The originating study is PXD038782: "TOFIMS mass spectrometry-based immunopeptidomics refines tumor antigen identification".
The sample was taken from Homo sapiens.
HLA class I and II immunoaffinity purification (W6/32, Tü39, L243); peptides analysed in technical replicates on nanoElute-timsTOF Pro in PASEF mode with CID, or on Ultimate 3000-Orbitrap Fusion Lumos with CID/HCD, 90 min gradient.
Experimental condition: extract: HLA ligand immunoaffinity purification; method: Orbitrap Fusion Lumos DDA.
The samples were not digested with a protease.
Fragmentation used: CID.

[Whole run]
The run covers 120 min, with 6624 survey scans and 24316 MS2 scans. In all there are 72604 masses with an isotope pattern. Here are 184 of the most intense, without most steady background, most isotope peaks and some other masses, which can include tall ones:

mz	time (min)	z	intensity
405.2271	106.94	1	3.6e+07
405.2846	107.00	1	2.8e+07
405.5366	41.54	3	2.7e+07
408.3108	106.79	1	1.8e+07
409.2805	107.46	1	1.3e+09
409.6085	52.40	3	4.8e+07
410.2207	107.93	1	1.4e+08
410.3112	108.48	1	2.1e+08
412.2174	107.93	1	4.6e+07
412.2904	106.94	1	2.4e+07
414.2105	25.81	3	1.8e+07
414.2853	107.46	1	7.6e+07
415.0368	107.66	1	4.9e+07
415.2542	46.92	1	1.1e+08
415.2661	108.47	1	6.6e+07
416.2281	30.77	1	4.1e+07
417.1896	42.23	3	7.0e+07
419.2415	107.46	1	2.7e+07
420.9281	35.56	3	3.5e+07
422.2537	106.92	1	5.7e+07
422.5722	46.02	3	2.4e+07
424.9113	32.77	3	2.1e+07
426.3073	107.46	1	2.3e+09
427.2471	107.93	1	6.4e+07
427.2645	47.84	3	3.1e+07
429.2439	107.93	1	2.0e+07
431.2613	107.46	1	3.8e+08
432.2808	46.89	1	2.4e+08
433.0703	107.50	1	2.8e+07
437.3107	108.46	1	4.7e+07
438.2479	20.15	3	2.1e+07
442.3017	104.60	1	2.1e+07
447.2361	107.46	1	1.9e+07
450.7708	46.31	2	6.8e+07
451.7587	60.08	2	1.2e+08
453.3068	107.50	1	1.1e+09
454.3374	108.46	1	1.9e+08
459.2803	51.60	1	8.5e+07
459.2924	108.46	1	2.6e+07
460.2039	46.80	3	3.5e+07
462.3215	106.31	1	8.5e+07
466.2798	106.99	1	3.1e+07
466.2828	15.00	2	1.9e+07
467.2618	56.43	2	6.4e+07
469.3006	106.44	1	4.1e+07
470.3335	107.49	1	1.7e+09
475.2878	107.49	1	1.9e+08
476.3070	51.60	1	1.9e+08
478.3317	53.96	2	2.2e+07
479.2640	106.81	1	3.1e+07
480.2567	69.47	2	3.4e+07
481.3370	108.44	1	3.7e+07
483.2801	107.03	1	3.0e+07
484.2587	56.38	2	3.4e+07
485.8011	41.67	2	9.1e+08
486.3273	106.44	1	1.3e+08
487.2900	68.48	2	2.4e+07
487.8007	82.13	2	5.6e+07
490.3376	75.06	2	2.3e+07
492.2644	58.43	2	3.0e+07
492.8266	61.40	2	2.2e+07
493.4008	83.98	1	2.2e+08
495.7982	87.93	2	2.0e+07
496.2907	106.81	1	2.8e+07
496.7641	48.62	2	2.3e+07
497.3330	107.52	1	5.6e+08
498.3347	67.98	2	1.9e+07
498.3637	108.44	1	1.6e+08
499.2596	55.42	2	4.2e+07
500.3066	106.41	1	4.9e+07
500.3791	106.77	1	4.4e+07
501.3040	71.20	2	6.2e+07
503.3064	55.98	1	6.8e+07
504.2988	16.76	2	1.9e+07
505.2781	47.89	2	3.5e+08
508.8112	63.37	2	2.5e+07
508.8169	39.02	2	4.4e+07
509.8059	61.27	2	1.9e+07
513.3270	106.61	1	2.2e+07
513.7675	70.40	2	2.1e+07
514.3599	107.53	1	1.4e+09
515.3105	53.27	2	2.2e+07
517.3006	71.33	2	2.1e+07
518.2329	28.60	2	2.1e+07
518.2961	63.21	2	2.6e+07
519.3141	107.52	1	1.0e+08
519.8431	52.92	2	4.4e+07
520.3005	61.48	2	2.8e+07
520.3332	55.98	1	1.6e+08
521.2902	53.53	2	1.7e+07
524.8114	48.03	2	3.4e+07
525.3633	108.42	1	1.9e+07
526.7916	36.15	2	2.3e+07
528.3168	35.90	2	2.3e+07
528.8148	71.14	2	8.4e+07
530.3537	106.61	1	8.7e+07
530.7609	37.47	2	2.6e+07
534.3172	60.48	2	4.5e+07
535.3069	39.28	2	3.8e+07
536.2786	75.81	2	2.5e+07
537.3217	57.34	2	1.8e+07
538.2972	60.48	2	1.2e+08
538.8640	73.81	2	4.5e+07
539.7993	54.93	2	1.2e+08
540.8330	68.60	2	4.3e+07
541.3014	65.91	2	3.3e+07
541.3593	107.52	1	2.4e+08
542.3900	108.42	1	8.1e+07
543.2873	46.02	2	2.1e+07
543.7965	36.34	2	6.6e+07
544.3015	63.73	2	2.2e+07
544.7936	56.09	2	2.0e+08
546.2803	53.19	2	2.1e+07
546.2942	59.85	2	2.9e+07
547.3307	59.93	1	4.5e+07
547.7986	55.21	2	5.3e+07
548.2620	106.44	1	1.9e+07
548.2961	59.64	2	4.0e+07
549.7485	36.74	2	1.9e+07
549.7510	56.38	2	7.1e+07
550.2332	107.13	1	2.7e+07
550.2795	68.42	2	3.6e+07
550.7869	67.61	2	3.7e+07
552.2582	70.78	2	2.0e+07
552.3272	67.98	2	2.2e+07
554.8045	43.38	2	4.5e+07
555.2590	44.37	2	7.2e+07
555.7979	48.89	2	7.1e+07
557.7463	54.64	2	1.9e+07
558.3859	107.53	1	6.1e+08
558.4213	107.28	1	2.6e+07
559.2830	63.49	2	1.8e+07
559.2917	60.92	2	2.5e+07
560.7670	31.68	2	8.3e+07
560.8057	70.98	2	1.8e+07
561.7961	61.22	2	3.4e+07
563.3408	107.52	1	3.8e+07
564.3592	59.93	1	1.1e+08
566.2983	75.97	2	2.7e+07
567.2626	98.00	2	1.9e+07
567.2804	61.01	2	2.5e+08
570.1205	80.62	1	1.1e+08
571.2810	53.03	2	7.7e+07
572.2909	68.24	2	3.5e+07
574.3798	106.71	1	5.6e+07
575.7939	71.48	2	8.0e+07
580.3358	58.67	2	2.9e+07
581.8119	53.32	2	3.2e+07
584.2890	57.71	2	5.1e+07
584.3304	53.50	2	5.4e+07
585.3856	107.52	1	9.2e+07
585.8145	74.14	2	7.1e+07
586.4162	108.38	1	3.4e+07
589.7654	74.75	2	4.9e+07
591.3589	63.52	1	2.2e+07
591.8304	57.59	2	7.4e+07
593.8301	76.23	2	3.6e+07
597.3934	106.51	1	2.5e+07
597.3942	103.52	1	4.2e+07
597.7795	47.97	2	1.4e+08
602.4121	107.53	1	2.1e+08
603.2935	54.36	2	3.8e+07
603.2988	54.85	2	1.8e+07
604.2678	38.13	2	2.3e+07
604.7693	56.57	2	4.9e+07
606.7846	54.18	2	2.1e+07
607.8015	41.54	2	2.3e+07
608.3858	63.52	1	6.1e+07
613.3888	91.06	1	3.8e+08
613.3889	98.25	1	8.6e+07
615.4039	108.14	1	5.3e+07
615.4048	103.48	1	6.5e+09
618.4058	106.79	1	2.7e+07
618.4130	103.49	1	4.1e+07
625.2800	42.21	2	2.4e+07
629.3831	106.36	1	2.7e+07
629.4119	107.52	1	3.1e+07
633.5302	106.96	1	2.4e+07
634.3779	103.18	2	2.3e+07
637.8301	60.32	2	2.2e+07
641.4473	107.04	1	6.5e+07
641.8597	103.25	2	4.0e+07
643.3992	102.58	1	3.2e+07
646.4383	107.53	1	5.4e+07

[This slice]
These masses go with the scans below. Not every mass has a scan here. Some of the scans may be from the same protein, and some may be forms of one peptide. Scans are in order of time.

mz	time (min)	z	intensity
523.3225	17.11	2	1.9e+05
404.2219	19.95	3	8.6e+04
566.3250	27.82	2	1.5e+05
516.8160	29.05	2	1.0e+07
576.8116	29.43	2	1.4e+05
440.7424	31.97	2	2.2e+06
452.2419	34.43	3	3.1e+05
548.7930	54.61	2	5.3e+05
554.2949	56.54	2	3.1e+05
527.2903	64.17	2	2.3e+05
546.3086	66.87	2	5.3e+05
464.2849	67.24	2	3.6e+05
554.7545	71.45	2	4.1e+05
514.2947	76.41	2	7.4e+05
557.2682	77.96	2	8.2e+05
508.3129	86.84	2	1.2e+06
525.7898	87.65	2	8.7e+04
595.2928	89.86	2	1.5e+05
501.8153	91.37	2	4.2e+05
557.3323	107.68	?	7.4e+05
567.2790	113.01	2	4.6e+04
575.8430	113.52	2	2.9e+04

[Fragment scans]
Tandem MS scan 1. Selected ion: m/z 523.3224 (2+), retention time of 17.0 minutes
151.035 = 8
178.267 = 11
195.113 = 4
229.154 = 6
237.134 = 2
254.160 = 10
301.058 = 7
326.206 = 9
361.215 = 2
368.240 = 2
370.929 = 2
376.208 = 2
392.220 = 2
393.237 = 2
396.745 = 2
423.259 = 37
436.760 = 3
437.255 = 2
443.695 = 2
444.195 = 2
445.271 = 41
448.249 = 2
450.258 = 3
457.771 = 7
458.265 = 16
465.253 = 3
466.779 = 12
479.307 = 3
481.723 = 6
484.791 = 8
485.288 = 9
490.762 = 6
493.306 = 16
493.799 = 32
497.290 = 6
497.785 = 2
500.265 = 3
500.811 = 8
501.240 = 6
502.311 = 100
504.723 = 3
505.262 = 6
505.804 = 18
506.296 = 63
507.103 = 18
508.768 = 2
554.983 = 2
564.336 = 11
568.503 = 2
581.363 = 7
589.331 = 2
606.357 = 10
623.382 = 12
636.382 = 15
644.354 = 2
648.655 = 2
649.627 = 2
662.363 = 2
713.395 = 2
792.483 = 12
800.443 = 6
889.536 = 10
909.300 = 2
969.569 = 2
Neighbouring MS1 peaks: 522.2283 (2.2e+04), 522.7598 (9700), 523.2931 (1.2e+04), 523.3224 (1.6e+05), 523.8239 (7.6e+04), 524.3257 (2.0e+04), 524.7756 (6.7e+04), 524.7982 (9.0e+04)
Peak annotations: y(2) at 229.154 | b(2)-NH3 at 237.134 | b(2) at 254.160 | y(3) at 326.206 | b(3)-NH3 at 393.237 | y(7)^2 at 396.745 | y(8)-NH3^2 at 436.760 | y(8)^2 at 445.271 | b(4)-NH3 at 450.258 | b(5) at 564.336 | y(6) at 636.382 | y(7) at 792.483 | y(8) at 889.536
Proposed sequence: RPRGPRPLP
Estimated confidence: secure, 99%

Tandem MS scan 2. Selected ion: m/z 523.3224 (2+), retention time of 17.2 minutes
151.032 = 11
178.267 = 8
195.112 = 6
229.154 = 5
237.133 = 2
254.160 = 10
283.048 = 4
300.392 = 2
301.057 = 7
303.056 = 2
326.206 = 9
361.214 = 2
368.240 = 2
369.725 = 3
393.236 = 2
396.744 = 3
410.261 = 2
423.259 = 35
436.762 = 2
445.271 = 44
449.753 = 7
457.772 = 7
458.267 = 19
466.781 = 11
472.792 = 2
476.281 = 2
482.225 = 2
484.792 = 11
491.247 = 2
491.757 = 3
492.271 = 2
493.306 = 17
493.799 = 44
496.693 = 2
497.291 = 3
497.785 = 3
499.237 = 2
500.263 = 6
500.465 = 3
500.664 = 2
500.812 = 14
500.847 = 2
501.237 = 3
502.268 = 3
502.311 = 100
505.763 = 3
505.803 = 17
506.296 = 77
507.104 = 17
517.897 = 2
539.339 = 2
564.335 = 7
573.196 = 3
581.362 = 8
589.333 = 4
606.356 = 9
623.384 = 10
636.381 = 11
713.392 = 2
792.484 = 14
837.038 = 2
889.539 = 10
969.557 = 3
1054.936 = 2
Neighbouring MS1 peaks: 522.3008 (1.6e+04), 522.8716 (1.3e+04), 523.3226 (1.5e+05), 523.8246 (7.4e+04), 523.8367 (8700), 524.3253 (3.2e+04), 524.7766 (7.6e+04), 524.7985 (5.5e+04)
Same precursor as scan 1 and at about the same time. Recurring here: that scan's b(5), y(2), y(3), y(6), y(7), y(7)^2, y(8) and y(8)^2.
Peak annotations: y(2) at 229.154 | b(2)-NH3 at 237.133 | b(2) at 254.160 | y(3) at 326.206 | b(3)-NH3 at 393.236 | y(7)^2 at 396.744 | b(3) at 410.261 | y(8)-NH3^2 at 436.762 | y(8)^2 at 445.271 | b(5) at 564.335 | y(6) at 636.381 | y(7) at 792.484 | y(8) at 889.539
Proposed sequence: RPRGPRPLP
Estimated confidence: secure, 98%

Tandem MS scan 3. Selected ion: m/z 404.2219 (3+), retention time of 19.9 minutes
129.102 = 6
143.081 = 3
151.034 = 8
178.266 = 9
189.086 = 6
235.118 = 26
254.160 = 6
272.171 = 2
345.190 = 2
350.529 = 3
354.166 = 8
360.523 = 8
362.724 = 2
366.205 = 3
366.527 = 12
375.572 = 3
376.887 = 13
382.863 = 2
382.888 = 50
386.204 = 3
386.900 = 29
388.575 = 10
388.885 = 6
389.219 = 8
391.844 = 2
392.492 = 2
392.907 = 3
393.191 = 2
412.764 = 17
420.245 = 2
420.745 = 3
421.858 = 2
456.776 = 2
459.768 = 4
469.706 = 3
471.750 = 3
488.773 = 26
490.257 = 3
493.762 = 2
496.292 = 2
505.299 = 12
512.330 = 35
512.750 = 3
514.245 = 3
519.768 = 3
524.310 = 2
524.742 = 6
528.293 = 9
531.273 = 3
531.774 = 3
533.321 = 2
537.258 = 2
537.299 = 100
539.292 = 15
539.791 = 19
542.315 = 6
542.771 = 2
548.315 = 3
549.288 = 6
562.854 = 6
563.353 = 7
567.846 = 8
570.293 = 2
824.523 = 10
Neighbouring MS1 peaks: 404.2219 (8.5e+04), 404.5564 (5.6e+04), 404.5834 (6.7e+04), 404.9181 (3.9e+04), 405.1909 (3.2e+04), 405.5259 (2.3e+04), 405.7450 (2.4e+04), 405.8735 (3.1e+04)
Peak annotations: b(2) at 235.118 | b(3)-H2O at 354.166 | precursor-CH4SO^3 at 382.888 | y(6)^2 at 420.245 | y(7)-CH4SO^2 at 456.776 | y(7)^2 at 488.773 | y(8)-CH4SO^2 at 505.299 | b(8)-H2O^2 at 531.273 | b(8)-H2O^2 isotope at 531.774 | y(8)^2 at 537.299
Proposed sequence: HPHKYRM[Oxidation]LI
Estimated confidence: secure, 98%

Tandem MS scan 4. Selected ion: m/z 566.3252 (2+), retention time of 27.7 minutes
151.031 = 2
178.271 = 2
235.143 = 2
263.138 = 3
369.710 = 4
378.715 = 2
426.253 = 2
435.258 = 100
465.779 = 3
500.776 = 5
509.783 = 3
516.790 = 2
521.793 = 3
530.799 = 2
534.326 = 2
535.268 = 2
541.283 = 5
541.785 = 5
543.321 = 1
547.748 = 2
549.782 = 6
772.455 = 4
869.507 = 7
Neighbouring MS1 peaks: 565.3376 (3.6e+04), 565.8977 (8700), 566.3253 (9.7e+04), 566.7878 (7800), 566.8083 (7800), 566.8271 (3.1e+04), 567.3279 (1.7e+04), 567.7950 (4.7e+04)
Peak annotations: a(2) at 235.143 | b(2) at 263.138 | y(7)^2 at 435.258 | b(8)^2 at 500.776 | y(8)^2 at 516.790 | y(6) at 772.455 | y(7) at 869.507
Proposed sequence: VYPPIRHHL
Estimated confidence: probable, 95%

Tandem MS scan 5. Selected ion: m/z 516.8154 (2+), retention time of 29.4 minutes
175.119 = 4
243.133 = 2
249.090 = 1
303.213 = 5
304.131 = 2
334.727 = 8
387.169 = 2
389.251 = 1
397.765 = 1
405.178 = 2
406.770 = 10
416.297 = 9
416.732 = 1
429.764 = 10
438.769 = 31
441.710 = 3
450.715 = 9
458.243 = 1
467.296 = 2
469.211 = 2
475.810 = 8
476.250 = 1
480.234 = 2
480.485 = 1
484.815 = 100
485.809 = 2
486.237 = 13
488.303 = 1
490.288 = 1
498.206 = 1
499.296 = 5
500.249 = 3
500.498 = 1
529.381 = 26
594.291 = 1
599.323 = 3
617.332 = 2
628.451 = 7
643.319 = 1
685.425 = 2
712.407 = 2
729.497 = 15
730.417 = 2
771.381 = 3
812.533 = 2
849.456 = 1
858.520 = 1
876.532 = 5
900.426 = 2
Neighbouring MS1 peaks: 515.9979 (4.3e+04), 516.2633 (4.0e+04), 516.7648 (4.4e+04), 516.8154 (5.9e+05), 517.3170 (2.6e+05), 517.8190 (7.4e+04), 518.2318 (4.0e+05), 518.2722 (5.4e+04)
Peak annotations: y(1) at 175.119 | int. M[Oxidation]T at 249.090 | y(2) at 303.213 | b(3) at 304.131 | b(4)-H2O at 387.169 | b(4) at 405.178 | y(7)-CH4SO^2 at 406.770 | y(3) at 416.297 | y(7)^2 at 438.769 | precursor-CH4SO^2 at 484.815 | b(5)-H2O at 486.237 | y(8)^2 at 488.303 | y(4) at 529.381 | b(6)-H2O at 599.323 | b(6) at 617.332 | y(5) at 628.451 | b(7)-H2O at 712.407 | y(6) at 729.497 | b(7) at 730.417 | y(7)-CH4SO at 812.533 | y(7) at 876.532
Proposed sequence: GVM[Oxidation]TVLIKR
Estimated confidence: secure, 99%

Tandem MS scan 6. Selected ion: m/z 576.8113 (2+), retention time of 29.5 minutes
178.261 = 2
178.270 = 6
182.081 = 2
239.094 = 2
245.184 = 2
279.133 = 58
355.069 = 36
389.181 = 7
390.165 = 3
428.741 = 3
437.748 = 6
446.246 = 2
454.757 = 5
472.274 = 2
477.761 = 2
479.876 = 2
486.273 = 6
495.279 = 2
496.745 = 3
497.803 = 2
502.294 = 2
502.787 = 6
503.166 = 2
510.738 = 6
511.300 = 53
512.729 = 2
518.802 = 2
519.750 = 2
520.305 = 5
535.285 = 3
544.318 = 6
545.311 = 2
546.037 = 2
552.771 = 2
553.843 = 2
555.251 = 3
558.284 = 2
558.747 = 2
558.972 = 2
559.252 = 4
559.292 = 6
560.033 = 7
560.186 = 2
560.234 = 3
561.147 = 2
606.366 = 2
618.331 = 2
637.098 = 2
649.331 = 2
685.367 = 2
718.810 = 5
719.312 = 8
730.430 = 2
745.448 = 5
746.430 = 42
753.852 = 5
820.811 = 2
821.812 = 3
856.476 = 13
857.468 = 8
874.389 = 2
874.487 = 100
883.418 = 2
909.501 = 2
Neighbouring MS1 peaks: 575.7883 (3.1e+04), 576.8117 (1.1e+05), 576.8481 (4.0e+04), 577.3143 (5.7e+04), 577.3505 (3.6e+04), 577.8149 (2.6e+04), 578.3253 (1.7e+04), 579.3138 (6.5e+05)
Peak annotations: y(1) at 182.081 | y(2) at 279.133 | y(3)-H2O at 389.181 | y(3)-NH3 at 390.165 | b(7)-H2O^2 at 428.741 | b(7)^2 at 437.748 | b(8)-NH3^2 at 477.761 | b(8)^2 at 486.273 | y(4) at 535.285 | b(5) at 618.331 | y(5) at 649.331 | b(6) at 746.430 | b(7)-H2O at 856.476 | b(7)-NH3 at 857.468 | b(7) at 874.487
Proposed sequence: SRFLNKQPY
Estimated confidence: probable, 95%

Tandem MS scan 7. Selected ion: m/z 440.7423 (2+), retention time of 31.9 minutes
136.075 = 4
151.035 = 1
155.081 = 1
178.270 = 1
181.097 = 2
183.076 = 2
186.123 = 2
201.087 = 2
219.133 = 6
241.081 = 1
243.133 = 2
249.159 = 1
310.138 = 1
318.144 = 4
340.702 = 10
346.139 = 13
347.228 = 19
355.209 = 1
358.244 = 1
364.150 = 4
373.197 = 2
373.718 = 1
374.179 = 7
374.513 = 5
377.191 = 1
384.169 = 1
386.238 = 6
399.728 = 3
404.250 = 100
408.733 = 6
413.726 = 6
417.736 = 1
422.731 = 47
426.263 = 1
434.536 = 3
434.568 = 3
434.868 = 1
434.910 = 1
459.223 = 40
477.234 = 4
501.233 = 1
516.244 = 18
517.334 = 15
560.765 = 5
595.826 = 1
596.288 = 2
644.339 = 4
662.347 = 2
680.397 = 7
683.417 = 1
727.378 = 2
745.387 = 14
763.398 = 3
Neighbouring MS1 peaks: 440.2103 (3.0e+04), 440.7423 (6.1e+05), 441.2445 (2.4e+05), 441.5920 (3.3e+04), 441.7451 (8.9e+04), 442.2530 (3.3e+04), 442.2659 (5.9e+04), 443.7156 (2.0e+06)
Peak annotations: immonium Y at 136.075 | b(2)-H2O at 183.076 | int. GK at 186.123 | b(2) at 201.087 | y(2) at 219.133 | y(6)^2 at 340.702 | b(3)-H2O at 346.139 | y(3) at 347.228 | b(3) at 364.150 | b(7)-H2O^2 at 373.197 | y(4)-H2O at 386.238 | y(4) at 404.250 | b(4)-H2O at 459.223 | b(4) at 477.234 | b(5)-H2O at 516.244 | y(5) at 517.334 | b(6)-H2O at 644.339 | b(6) at 662.347 | y(6) at 680.397 | b(7)-H2O at 745.387 | b(7) at 763.398
Proposed sequence: EAYLGKTV
Estimated confidence: secure, 99%

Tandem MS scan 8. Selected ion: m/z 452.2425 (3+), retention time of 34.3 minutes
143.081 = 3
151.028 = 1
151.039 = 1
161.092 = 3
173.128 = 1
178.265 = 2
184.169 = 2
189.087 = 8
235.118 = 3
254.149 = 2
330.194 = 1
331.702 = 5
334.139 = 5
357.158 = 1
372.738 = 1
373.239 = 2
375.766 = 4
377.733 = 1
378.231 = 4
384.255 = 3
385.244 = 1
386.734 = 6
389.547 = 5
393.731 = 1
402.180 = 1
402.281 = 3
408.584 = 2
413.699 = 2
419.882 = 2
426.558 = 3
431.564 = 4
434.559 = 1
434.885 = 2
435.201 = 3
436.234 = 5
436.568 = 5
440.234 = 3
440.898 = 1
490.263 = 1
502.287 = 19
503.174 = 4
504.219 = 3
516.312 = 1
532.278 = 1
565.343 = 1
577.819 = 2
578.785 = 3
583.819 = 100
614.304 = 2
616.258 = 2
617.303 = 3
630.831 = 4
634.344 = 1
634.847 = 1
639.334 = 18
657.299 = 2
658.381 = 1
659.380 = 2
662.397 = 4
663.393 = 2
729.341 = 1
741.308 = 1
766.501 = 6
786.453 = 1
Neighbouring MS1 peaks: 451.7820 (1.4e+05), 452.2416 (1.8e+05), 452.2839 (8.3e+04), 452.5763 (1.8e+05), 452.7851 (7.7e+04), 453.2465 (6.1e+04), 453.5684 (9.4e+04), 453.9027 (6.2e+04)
Peak annotations: a(2) at 161.092 | b(2) at 189.087 | y(5)^2 at 331.702 | b(3)-H2O at 334.139 | y(9)^3 at 389.547 | y(3) at 402.281 | y(8)^2 at 502.287 | y(4) at 565.343 | y(9)^2 at 583.819 | y(10)^2 at 634.344 | y(10)^2 isotope at 634.847 | y(5) at 662.397
Proposed sequence: STYLNNPYVRK
Estimated confidence: secure, 99%

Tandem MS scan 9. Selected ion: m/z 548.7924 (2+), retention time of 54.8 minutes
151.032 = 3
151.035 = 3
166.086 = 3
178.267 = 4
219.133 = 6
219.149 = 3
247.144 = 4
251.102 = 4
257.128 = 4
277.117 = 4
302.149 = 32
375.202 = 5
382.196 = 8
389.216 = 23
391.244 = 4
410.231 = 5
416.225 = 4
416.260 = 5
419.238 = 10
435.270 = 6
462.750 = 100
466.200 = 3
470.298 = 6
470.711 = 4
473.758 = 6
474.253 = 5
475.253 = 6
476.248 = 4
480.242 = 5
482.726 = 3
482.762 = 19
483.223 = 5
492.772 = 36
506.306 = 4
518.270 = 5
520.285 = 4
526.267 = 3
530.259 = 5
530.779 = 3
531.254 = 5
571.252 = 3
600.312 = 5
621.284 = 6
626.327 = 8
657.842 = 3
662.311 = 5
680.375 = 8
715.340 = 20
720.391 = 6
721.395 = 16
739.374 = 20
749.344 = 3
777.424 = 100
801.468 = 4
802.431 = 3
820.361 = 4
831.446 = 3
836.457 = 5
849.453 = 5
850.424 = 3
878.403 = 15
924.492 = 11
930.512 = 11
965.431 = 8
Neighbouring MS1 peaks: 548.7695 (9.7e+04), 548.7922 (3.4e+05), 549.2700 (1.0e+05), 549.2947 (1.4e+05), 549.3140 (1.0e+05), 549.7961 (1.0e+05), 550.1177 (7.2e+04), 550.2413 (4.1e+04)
Peak annotations: b(3)-H2O at 302.149 | y(7)^2 at 389.216 | y(3) at 435.270 | y(8)^2 at 462.750 | y(4) at 506.306 | b(7) at 662.311 | y(6) at 680.375 | y(7) at 777.424 | y(8) at 924.492
Proposed sequence: ATFPSSAFLR
Estimated confidence: secure, 99%

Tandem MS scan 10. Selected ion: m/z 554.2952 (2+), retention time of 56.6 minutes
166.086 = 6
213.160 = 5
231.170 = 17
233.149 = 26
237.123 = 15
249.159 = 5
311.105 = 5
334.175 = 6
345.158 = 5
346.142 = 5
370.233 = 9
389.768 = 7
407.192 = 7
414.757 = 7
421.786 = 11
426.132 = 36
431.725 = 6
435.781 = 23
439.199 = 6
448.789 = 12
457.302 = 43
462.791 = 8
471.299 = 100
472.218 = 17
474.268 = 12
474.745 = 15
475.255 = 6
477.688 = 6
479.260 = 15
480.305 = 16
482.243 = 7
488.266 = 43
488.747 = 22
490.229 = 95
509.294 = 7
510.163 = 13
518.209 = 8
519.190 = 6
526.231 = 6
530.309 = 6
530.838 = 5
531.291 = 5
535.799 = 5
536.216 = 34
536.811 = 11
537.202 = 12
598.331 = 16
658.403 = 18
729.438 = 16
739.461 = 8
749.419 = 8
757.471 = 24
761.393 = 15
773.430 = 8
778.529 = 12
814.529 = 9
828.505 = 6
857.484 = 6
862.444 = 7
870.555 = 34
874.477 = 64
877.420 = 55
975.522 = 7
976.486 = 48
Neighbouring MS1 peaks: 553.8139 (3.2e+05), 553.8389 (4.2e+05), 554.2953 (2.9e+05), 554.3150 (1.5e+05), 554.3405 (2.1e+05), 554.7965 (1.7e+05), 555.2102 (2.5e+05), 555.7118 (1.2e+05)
Peak annotations: no assignments
Proposed sequence: not identified

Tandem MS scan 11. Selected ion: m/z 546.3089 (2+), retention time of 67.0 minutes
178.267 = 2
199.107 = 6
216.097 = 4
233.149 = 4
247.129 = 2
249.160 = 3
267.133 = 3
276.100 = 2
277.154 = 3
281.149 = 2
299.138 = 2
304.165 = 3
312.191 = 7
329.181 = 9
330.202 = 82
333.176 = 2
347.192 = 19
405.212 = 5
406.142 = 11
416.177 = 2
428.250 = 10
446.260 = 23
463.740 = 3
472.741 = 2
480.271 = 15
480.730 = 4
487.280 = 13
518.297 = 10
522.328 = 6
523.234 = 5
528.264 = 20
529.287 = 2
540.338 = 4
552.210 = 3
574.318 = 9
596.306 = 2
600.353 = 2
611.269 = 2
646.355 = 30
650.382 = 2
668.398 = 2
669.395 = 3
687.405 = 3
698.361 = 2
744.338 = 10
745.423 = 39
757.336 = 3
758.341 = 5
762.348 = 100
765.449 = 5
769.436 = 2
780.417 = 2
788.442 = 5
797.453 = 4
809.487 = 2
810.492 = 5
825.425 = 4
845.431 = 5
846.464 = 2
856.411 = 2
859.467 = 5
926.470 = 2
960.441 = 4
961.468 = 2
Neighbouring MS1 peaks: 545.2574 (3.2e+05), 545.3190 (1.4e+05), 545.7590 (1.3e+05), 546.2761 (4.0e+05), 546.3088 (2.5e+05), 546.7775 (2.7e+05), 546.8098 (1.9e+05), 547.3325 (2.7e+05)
Peak annotations: y(2) at 233.149 | a(2) at 249.160 | b(2) at 277.154 | y(3)-H2O at 329.181 | y(3) at 347.192 | b(3) at 405.212 | y(4)-H2O at 428.250 | y(4) at 446.260 | b(4) at 518.297 | y(5) at 574.318 | b(5) at 646.355 | y(6)-H2O at 669.395 | y(6) at 687.405 | b(6) at 745.423 | y(7)-H2O at 797.453 | b(7) at 859.467
Proposed sequence: LYQLQVNTL
Estimated confidence: secure, 99%

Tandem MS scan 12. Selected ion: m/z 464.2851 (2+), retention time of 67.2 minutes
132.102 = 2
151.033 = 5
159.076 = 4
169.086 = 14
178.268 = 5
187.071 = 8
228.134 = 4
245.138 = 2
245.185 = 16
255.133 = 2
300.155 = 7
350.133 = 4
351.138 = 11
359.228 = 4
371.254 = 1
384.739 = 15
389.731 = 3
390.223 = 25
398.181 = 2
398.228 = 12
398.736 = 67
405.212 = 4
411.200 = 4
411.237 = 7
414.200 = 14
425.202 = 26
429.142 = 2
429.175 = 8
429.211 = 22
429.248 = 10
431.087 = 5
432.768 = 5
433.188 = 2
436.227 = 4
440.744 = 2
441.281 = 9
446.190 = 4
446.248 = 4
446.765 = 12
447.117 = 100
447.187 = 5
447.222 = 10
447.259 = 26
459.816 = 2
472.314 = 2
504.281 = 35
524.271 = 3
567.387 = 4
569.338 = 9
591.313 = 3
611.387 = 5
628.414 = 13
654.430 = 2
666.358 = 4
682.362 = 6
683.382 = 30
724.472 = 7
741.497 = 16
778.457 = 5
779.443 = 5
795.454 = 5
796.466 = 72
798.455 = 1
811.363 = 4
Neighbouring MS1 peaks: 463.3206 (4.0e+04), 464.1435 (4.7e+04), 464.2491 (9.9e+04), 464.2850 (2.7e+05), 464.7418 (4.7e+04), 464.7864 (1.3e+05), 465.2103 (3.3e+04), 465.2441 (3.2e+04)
Peak annotations: y(1) at 132.102 | a(2) at 159.076 | b(2) at 187.071 | int. LN at 228.134 | y(2) at 245.185 | b(3) at 300.155 | y(3) at 359.228 | y(6)^2 at 371.254 | b(7)-H2O^2 at 389.731 | b(7)-NH3^2 at 390.223 | b(7)^2 at 398.736 | y(4) at 472.314 | b(5) at 569.338 | y(5)-NH3 at 611.387 | y(5) at 628.414 | b(6)-NH3 at 666.358 | b(6) at 683.382 | y(6)-NH3 at 724.472 | y(6) at 741.497 | b(7)-H2O at 778.457 | b(7)-NH3 at 779.443 | b(7) at 796.466
Proposed sequence: DALRLNLL
Estimated confidence: secure, 99%
Probably mixed in: AYGLVSATF, 2+, precursor 464.74. Ions: b(4) at 405.212 | y(4) at 425.202 | b(5) at 504.281 | y(5) at 524.271 | b(6) at 591.313

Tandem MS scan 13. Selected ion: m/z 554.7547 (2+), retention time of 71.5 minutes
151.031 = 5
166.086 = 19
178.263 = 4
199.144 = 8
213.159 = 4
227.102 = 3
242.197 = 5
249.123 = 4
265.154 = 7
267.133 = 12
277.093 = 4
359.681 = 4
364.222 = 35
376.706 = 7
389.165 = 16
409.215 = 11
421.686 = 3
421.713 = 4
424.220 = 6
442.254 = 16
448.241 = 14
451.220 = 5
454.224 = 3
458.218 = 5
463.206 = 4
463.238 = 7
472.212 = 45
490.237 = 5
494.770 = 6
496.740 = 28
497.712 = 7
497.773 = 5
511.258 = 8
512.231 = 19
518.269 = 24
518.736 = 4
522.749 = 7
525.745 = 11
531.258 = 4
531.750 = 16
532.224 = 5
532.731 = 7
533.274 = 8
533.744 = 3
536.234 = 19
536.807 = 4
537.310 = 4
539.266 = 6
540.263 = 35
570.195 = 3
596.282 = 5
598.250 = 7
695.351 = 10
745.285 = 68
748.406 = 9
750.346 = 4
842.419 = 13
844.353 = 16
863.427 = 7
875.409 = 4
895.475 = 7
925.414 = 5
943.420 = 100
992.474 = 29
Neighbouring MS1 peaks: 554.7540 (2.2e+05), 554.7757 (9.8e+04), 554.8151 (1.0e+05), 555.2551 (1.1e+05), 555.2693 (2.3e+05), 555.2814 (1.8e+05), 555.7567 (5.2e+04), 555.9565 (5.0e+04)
Peak annotations: y(1) at 166.086 | y(2) at 265.154 | y(3) at 364.222 | y(4) at 511.258 | b(5) at 598.250 | b(6) at 745.285 | b(7) at 844.353 | b(8)-H2O at 925.414 | b(8) at 943.420
Proposed sequence: FYTDAM[Oxidation]VVF
Estimated confidence: secure, 99%

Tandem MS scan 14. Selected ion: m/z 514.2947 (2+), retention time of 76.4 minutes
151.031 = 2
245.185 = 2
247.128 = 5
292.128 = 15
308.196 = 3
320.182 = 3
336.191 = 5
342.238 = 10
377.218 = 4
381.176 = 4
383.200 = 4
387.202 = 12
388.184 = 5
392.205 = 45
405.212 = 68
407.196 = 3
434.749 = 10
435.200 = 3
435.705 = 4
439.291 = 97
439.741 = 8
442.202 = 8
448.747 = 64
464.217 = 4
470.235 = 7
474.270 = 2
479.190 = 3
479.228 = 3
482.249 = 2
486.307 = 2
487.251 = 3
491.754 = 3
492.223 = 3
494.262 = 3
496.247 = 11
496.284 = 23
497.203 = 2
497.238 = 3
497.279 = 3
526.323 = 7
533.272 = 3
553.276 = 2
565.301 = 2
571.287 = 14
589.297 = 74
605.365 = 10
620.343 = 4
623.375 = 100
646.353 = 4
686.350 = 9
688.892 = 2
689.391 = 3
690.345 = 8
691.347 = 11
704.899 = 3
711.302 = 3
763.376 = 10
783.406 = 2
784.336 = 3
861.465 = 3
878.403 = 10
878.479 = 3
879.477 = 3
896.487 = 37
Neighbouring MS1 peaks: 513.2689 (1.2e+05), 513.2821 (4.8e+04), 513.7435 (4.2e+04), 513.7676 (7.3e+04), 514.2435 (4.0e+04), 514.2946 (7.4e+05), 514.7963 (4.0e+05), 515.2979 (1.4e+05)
Peak annotations: y(2) at 245.185 | b(2) at 292.128 | int. PPL at 308.196 | y(3) at 342.238 | a(3) at 377.218 | b(3)-H2O at 387.202 | b(3)-NH3 at 388.184 | b(3) at 405.212 | y(4) at 439.291 | y(5) at 526.323 | b(5)-H2O at 571.287 | b(5) at 589.297 | y(6)-H2O at 605.365 | y(6) at 623.375 | b(6) at 686.350 | b(7) at 783.406 | b(8)-H2O at 878.479 | b(8)-H2O isotope at 879.477 | b(8) at 896.487
Proposed sequence: QYLPSPPLL
Estimated confidence: secure, 99%

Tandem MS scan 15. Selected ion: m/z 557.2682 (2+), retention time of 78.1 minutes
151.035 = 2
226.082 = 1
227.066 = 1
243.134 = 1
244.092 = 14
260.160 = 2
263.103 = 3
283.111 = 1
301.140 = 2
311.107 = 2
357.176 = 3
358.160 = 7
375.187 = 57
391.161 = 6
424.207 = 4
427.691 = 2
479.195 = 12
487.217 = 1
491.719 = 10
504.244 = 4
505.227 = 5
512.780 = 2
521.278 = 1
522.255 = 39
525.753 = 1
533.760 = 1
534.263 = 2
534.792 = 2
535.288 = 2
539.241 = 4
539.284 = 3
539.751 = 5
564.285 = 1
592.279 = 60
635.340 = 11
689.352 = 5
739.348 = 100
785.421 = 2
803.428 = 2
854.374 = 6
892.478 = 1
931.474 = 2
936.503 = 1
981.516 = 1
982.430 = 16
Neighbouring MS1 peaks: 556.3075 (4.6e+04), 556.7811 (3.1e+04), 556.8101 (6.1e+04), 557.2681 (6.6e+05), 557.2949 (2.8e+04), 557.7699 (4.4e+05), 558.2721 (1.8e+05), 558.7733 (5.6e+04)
Peak annotations: y(2)-NH3 at 243.134 | int. DQ at 244.092 | y(2) at 260.160 | int. FD at 263.103 | a(2) at 283.111 | b(2) at 311.107 | y(3)-H2O at 357.176 | y(3)-NH3 at 358.160 | y(3) at 375.187 | int. FDQ at 391.161 | b(4) at 479.195 | y(4)-H2O at 504.244 | y(4)-NH3 at 505.227 | y(4) at 522.255 | a(5) at 564.285 | b(5) at 592.279 | y(5) at 635.340 | y(6)-NH3 at 689.352 | b(6) at 739.348 | y(7)-H2O at 785.421 | y(7) at 803.428 | b(7) at 854.374 | b(8) at 982.430
Proposed sequence: M[Oxidation]YPAIFDQL
Estimated confidence: secure, 99%

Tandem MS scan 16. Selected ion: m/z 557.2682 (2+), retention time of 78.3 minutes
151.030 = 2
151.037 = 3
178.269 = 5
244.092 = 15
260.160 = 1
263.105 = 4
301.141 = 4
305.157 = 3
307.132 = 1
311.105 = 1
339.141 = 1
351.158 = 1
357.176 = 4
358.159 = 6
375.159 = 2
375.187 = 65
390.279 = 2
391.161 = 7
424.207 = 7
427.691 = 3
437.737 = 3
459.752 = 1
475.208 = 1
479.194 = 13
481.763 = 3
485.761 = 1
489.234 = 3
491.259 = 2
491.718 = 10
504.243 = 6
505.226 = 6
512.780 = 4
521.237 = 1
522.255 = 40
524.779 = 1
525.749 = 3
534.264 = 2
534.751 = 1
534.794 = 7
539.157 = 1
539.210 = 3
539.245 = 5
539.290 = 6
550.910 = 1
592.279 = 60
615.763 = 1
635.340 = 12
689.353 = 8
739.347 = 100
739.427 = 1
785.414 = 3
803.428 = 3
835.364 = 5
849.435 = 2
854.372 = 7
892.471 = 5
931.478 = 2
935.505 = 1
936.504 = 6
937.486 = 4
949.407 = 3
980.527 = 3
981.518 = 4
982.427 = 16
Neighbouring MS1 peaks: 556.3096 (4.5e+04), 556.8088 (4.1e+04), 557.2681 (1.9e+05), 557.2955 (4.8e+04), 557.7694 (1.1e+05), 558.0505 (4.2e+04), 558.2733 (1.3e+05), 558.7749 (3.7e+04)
The same precursor as scan 15 and at about the same time. The peaks in common include scan 15's b(6), b(7), b(8), y(2), y(3), y(4), y(5) and y(7).
Peak annotations: int. DQ at 244.092 | y(2) at 260.160 | b(2) at 311.105 | y(3)-H2O at 357.176 | y(3)-NH3 at 358.159 | y(3) at 375.187 | int. FDQ at 391.161 | b(4) at 479.194 | y(4)-H2O at 504.243 | y(4)-NH3 at 505.226 | y(4) at 522.255 | b(5) at 592.279 | y(5) at 635.340 | y(6)-NH3 at 689.353 | b(6) at 739.347 | y(7)-H2O at 785.414 | y(7) at 803.428 | b(7) at 854.372 | b(8) at 982.427
Proposed sequence: M[Oxidation]YPAIFDQL
Estimated confidence: secure, 99%

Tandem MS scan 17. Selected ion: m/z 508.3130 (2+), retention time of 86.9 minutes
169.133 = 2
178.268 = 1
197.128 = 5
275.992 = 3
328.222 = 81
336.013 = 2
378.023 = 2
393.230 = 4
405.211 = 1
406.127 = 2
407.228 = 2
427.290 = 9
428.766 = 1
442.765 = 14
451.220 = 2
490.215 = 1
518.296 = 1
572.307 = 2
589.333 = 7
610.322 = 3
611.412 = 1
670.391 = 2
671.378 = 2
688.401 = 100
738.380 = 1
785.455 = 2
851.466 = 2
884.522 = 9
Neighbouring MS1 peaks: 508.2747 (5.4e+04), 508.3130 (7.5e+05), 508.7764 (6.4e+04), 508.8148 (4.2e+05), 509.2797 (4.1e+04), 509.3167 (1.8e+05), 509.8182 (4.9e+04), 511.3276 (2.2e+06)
Peak annotations: int. VP-CO at 169.133 | int. VP at 197.128 | y(3) at 328.222 | b(3) at 405.211 | y(4) at 427.290 | b(4) at 518.296 | b(5)-NH3 at 572.307 | b(5) at 589.333 | y(6) at 611.412 | b(6)-H2O at 670.391 | b(6)-NH3 at 671.378 | b(6) at 688.401 | b(7) at 785.455 | b(8) at 884.522
Proposed sequence: QYILAVPVL
Estimated confidence: secure, 99%
Probably mixed in: VFTYVGALF, 2+, precursor 508.78. Ions: y(4) at 407.228 | b(5) at 610.322 | b(7) at 738.380 | b(8) at 851.466

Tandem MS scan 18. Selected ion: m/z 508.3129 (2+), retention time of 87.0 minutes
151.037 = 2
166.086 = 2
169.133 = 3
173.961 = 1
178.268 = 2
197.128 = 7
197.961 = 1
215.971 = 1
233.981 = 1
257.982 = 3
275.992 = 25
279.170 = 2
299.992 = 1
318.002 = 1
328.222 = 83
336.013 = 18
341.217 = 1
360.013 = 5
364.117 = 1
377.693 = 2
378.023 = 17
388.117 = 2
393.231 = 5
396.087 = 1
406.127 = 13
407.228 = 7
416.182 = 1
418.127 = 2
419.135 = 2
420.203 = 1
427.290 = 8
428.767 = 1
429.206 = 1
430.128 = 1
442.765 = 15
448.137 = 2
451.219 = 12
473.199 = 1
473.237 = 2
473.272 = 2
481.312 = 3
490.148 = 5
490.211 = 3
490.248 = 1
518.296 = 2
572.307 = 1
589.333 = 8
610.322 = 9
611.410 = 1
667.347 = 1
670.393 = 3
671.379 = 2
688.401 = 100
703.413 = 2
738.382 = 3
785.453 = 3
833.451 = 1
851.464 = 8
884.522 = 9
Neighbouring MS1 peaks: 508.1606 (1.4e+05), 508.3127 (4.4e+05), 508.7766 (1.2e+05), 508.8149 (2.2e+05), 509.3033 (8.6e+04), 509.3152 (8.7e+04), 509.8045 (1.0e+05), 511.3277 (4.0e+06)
The same precursor as scan 17 and at about the same time. Recurring here: that scan's b(4), b(5), b(6), b(7), b(8), y(3), y(4) and y(6).
Peak annotations: int. VP-CO at 169.133 | int. VP at 197.128 | y(3) at 328.222 | y(4) at 427.290 | b(4) at 518.296 | b(5)-NH3 at 572.307 | b(5) at 589.333 | y(6) at 611.410 | b(6)-H2O at 670.393 | b(6)-NH3 at 671.379 | b(6) at 688.401 | b(7) at 785.453 | b(8) at 884.522
Proposed sequence: QYILAVPVL
Estimated confidence: secure, 99%
Probably mixed in: VFTYVGALF, 2+, precursor 508.78. Ions: y(1) at 166.086 | y(2) at 279.170 | y(4) at 407.228 | b(5) at 610.322 | b(6) at 667.347 | b(7) at 738.382 | b(8) at 851.464

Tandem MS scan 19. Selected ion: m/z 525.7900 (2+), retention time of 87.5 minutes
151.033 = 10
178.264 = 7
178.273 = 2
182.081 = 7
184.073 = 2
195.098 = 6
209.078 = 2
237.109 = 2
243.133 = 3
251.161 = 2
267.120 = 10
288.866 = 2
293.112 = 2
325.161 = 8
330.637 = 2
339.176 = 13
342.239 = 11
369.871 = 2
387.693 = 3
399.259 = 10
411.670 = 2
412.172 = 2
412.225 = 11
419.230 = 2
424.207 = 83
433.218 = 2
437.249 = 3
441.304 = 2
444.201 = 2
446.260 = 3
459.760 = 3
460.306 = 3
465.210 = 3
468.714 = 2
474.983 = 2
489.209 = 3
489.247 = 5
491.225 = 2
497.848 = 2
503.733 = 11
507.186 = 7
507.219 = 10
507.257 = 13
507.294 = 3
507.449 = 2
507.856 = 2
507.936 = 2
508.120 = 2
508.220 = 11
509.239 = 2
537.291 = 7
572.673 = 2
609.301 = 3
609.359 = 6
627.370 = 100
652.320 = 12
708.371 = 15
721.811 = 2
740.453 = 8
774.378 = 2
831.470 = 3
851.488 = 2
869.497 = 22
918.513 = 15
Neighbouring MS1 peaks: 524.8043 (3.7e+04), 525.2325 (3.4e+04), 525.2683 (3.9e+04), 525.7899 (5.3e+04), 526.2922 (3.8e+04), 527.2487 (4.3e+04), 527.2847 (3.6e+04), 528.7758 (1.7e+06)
Peak annotations: y(1) at 182.081 | int. LE at 243.133 | y(2)-H2O at 293.112 | b(4) at 399.259 | y(3) at 424.207 | y(4) at 537.291 | b(6)-H2O at 609.359 | b(6) at 627.370 | y(5) at 652.320 | b(7) at 740.453 | b(8)-H2O at 851.488 | b(8) at 869.497
Proposed sequence: ATIIDILEY
Estimated confidence: secure, 98%

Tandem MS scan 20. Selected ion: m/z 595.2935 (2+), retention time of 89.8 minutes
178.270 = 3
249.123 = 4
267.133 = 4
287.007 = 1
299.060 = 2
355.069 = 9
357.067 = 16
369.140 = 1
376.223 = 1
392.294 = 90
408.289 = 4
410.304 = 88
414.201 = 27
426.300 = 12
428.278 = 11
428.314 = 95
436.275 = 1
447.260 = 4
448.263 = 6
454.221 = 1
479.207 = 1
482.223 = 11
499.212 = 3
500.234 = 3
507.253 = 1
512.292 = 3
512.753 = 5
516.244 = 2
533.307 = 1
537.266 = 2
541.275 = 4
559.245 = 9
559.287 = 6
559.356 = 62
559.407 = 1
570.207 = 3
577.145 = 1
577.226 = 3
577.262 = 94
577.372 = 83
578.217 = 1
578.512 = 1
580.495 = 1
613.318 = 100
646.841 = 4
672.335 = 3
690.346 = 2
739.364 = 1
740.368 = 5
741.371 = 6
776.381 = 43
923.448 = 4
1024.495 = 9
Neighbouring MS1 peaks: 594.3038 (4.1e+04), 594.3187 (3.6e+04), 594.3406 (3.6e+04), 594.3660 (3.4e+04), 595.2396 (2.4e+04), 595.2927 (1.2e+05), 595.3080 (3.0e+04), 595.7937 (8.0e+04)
Peak annotations: y(2)-H2O at 249.123 | y(2) at 267.133 | b(3)-H2O at 369.140 | y(3) at 414.201 | b(4)-H2O at 482.223 | b(4) at 500.234 | y(4) at 577.262 | b(5) at 613.318 | y(5)-H2O at 672.335 | y(5) at 690.346 | b(6) at 776.381 | b(7) at 923.448 | b(8) at 1024.495
Proposed sequence: EQELIYFTF
Estimated confidence: secure, 99%

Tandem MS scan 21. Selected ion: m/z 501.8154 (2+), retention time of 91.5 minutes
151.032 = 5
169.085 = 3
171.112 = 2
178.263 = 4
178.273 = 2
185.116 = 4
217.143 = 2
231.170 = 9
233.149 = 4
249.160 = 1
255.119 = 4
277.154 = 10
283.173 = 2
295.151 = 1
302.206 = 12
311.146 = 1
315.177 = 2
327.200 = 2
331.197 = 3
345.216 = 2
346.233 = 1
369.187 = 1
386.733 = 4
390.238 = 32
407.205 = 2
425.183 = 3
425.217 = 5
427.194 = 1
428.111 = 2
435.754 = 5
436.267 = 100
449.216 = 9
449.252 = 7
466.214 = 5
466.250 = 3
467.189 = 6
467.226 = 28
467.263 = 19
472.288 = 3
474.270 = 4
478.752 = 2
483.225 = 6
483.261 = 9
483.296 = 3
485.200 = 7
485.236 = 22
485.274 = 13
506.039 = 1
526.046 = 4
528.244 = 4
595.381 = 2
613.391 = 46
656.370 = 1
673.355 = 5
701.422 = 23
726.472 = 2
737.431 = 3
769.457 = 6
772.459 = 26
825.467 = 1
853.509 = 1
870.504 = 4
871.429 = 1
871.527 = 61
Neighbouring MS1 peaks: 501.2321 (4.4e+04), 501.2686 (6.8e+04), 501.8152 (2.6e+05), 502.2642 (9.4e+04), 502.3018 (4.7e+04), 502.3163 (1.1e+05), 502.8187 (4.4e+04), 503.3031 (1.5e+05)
Peak annotations: y(2) at 231.170 | a(2) at 249.160 | b(2) at 277.154 | y(3) at 302.206 | b(3) at 390.238 | y(6)-H2O at 595.381 | y(6) at 613.391 | b(6) at 701.422 | y(7) at 726.472 | b(7) at 772.459 | b(8)-H2O at 853.509 | b(8) at 871.527
Proposed sequence: IYIPTLAVL
Estimated confidence: secure, 99%

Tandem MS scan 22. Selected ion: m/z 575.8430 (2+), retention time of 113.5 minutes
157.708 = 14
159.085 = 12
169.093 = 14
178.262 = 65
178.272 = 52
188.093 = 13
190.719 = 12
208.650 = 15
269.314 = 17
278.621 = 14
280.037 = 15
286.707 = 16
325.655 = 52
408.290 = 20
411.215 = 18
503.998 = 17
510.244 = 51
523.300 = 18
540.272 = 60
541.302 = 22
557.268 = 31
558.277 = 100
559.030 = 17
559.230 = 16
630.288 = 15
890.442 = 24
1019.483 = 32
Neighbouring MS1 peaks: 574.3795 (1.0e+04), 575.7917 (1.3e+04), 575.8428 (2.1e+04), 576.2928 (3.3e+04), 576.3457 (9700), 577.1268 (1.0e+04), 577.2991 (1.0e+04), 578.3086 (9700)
Peak annotations: no assignments
Proposed sequence: unknown

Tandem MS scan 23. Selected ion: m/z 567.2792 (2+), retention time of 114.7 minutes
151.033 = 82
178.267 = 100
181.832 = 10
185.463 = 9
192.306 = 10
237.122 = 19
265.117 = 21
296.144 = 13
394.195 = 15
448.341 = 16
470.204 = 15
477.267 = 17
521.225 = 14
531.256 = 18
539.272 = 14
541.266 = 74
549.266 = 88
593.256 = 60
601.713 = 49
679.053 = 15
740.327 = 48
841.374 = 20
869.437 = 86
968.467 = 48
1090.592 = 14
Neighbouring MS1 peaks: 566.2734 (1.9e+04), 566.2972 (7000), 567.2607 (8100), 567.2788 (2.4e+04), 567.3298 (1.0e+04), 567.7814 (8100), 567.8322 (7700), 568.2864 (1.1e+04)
Peak annotations: no assignments
Proposed sequence: no confident match

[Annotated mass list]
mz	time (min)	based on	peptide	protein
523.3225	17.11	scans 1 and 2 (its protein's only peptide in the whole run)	RPRGPRPLP	PIK3R2 (rests on one peptide)
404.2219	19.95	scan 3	HPHKYRM[Oxidation]LI	FBL
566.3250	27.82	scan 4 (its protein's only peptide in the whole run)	VYPPIRHHL	VPS37A (rests on one peptide)
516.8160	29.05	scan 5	GVM[Oxidation]TVLIKR	HSPA8
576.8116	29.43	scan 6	SRFLNKQPY	CTSA
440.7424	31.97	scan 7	EAYLGKTV	HSPA8
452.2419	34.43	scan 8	STYLNNPYVRK	CTSA
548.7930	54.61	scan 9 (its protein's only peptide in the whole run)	ATFPSSAFLR	DCTN1 (rests on one peptide)
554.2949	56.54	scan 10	unlabelled	-
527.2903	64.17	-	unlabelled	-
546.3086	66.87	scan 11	LYQLQVNTL	SAP30
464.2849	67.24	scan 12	DALRLNLL	GATAD2B
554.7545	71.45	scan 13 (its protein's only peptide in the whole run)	FYTDAM[Oxidation]VVF	BCO1 (rests on one peptide)
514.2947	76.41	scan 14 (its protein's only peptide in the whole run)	QYLPSPPLL	KCNJ5 (rests on one peptide)
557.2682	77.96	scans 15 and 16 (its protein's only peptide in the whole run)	M[Oxidation]YPAIFDQL	MON2 (rests on one peptide)
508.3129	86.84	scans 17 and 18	QYILAVPVL	TMEM67
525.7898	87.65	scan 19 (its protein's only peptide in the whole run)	ATIIDILEY	C20orf96 (rests on one peptide)
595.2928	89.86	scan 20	EQELIYFTF	RAPGEF5
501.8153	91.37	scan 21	IYIPTLAVL	CTSA
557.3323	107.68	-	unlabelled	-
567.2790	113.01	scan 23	unlabelled	-
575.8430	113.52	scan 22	unlabelled	-

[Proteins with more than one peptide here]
- Scans 5 and 7: 2 peptides of Heat shock cognate 71 kDa protein (HSPA8, P11142). These scans cover residues 132-139 and 408-416 of its 646 residues.
- Scans 6, 8 and 21: 3 peptides of Lysosomal protective protein (CTSA, P10619). These scans cover residues 182-190, 338-348 and 472-480 of its 480 residues.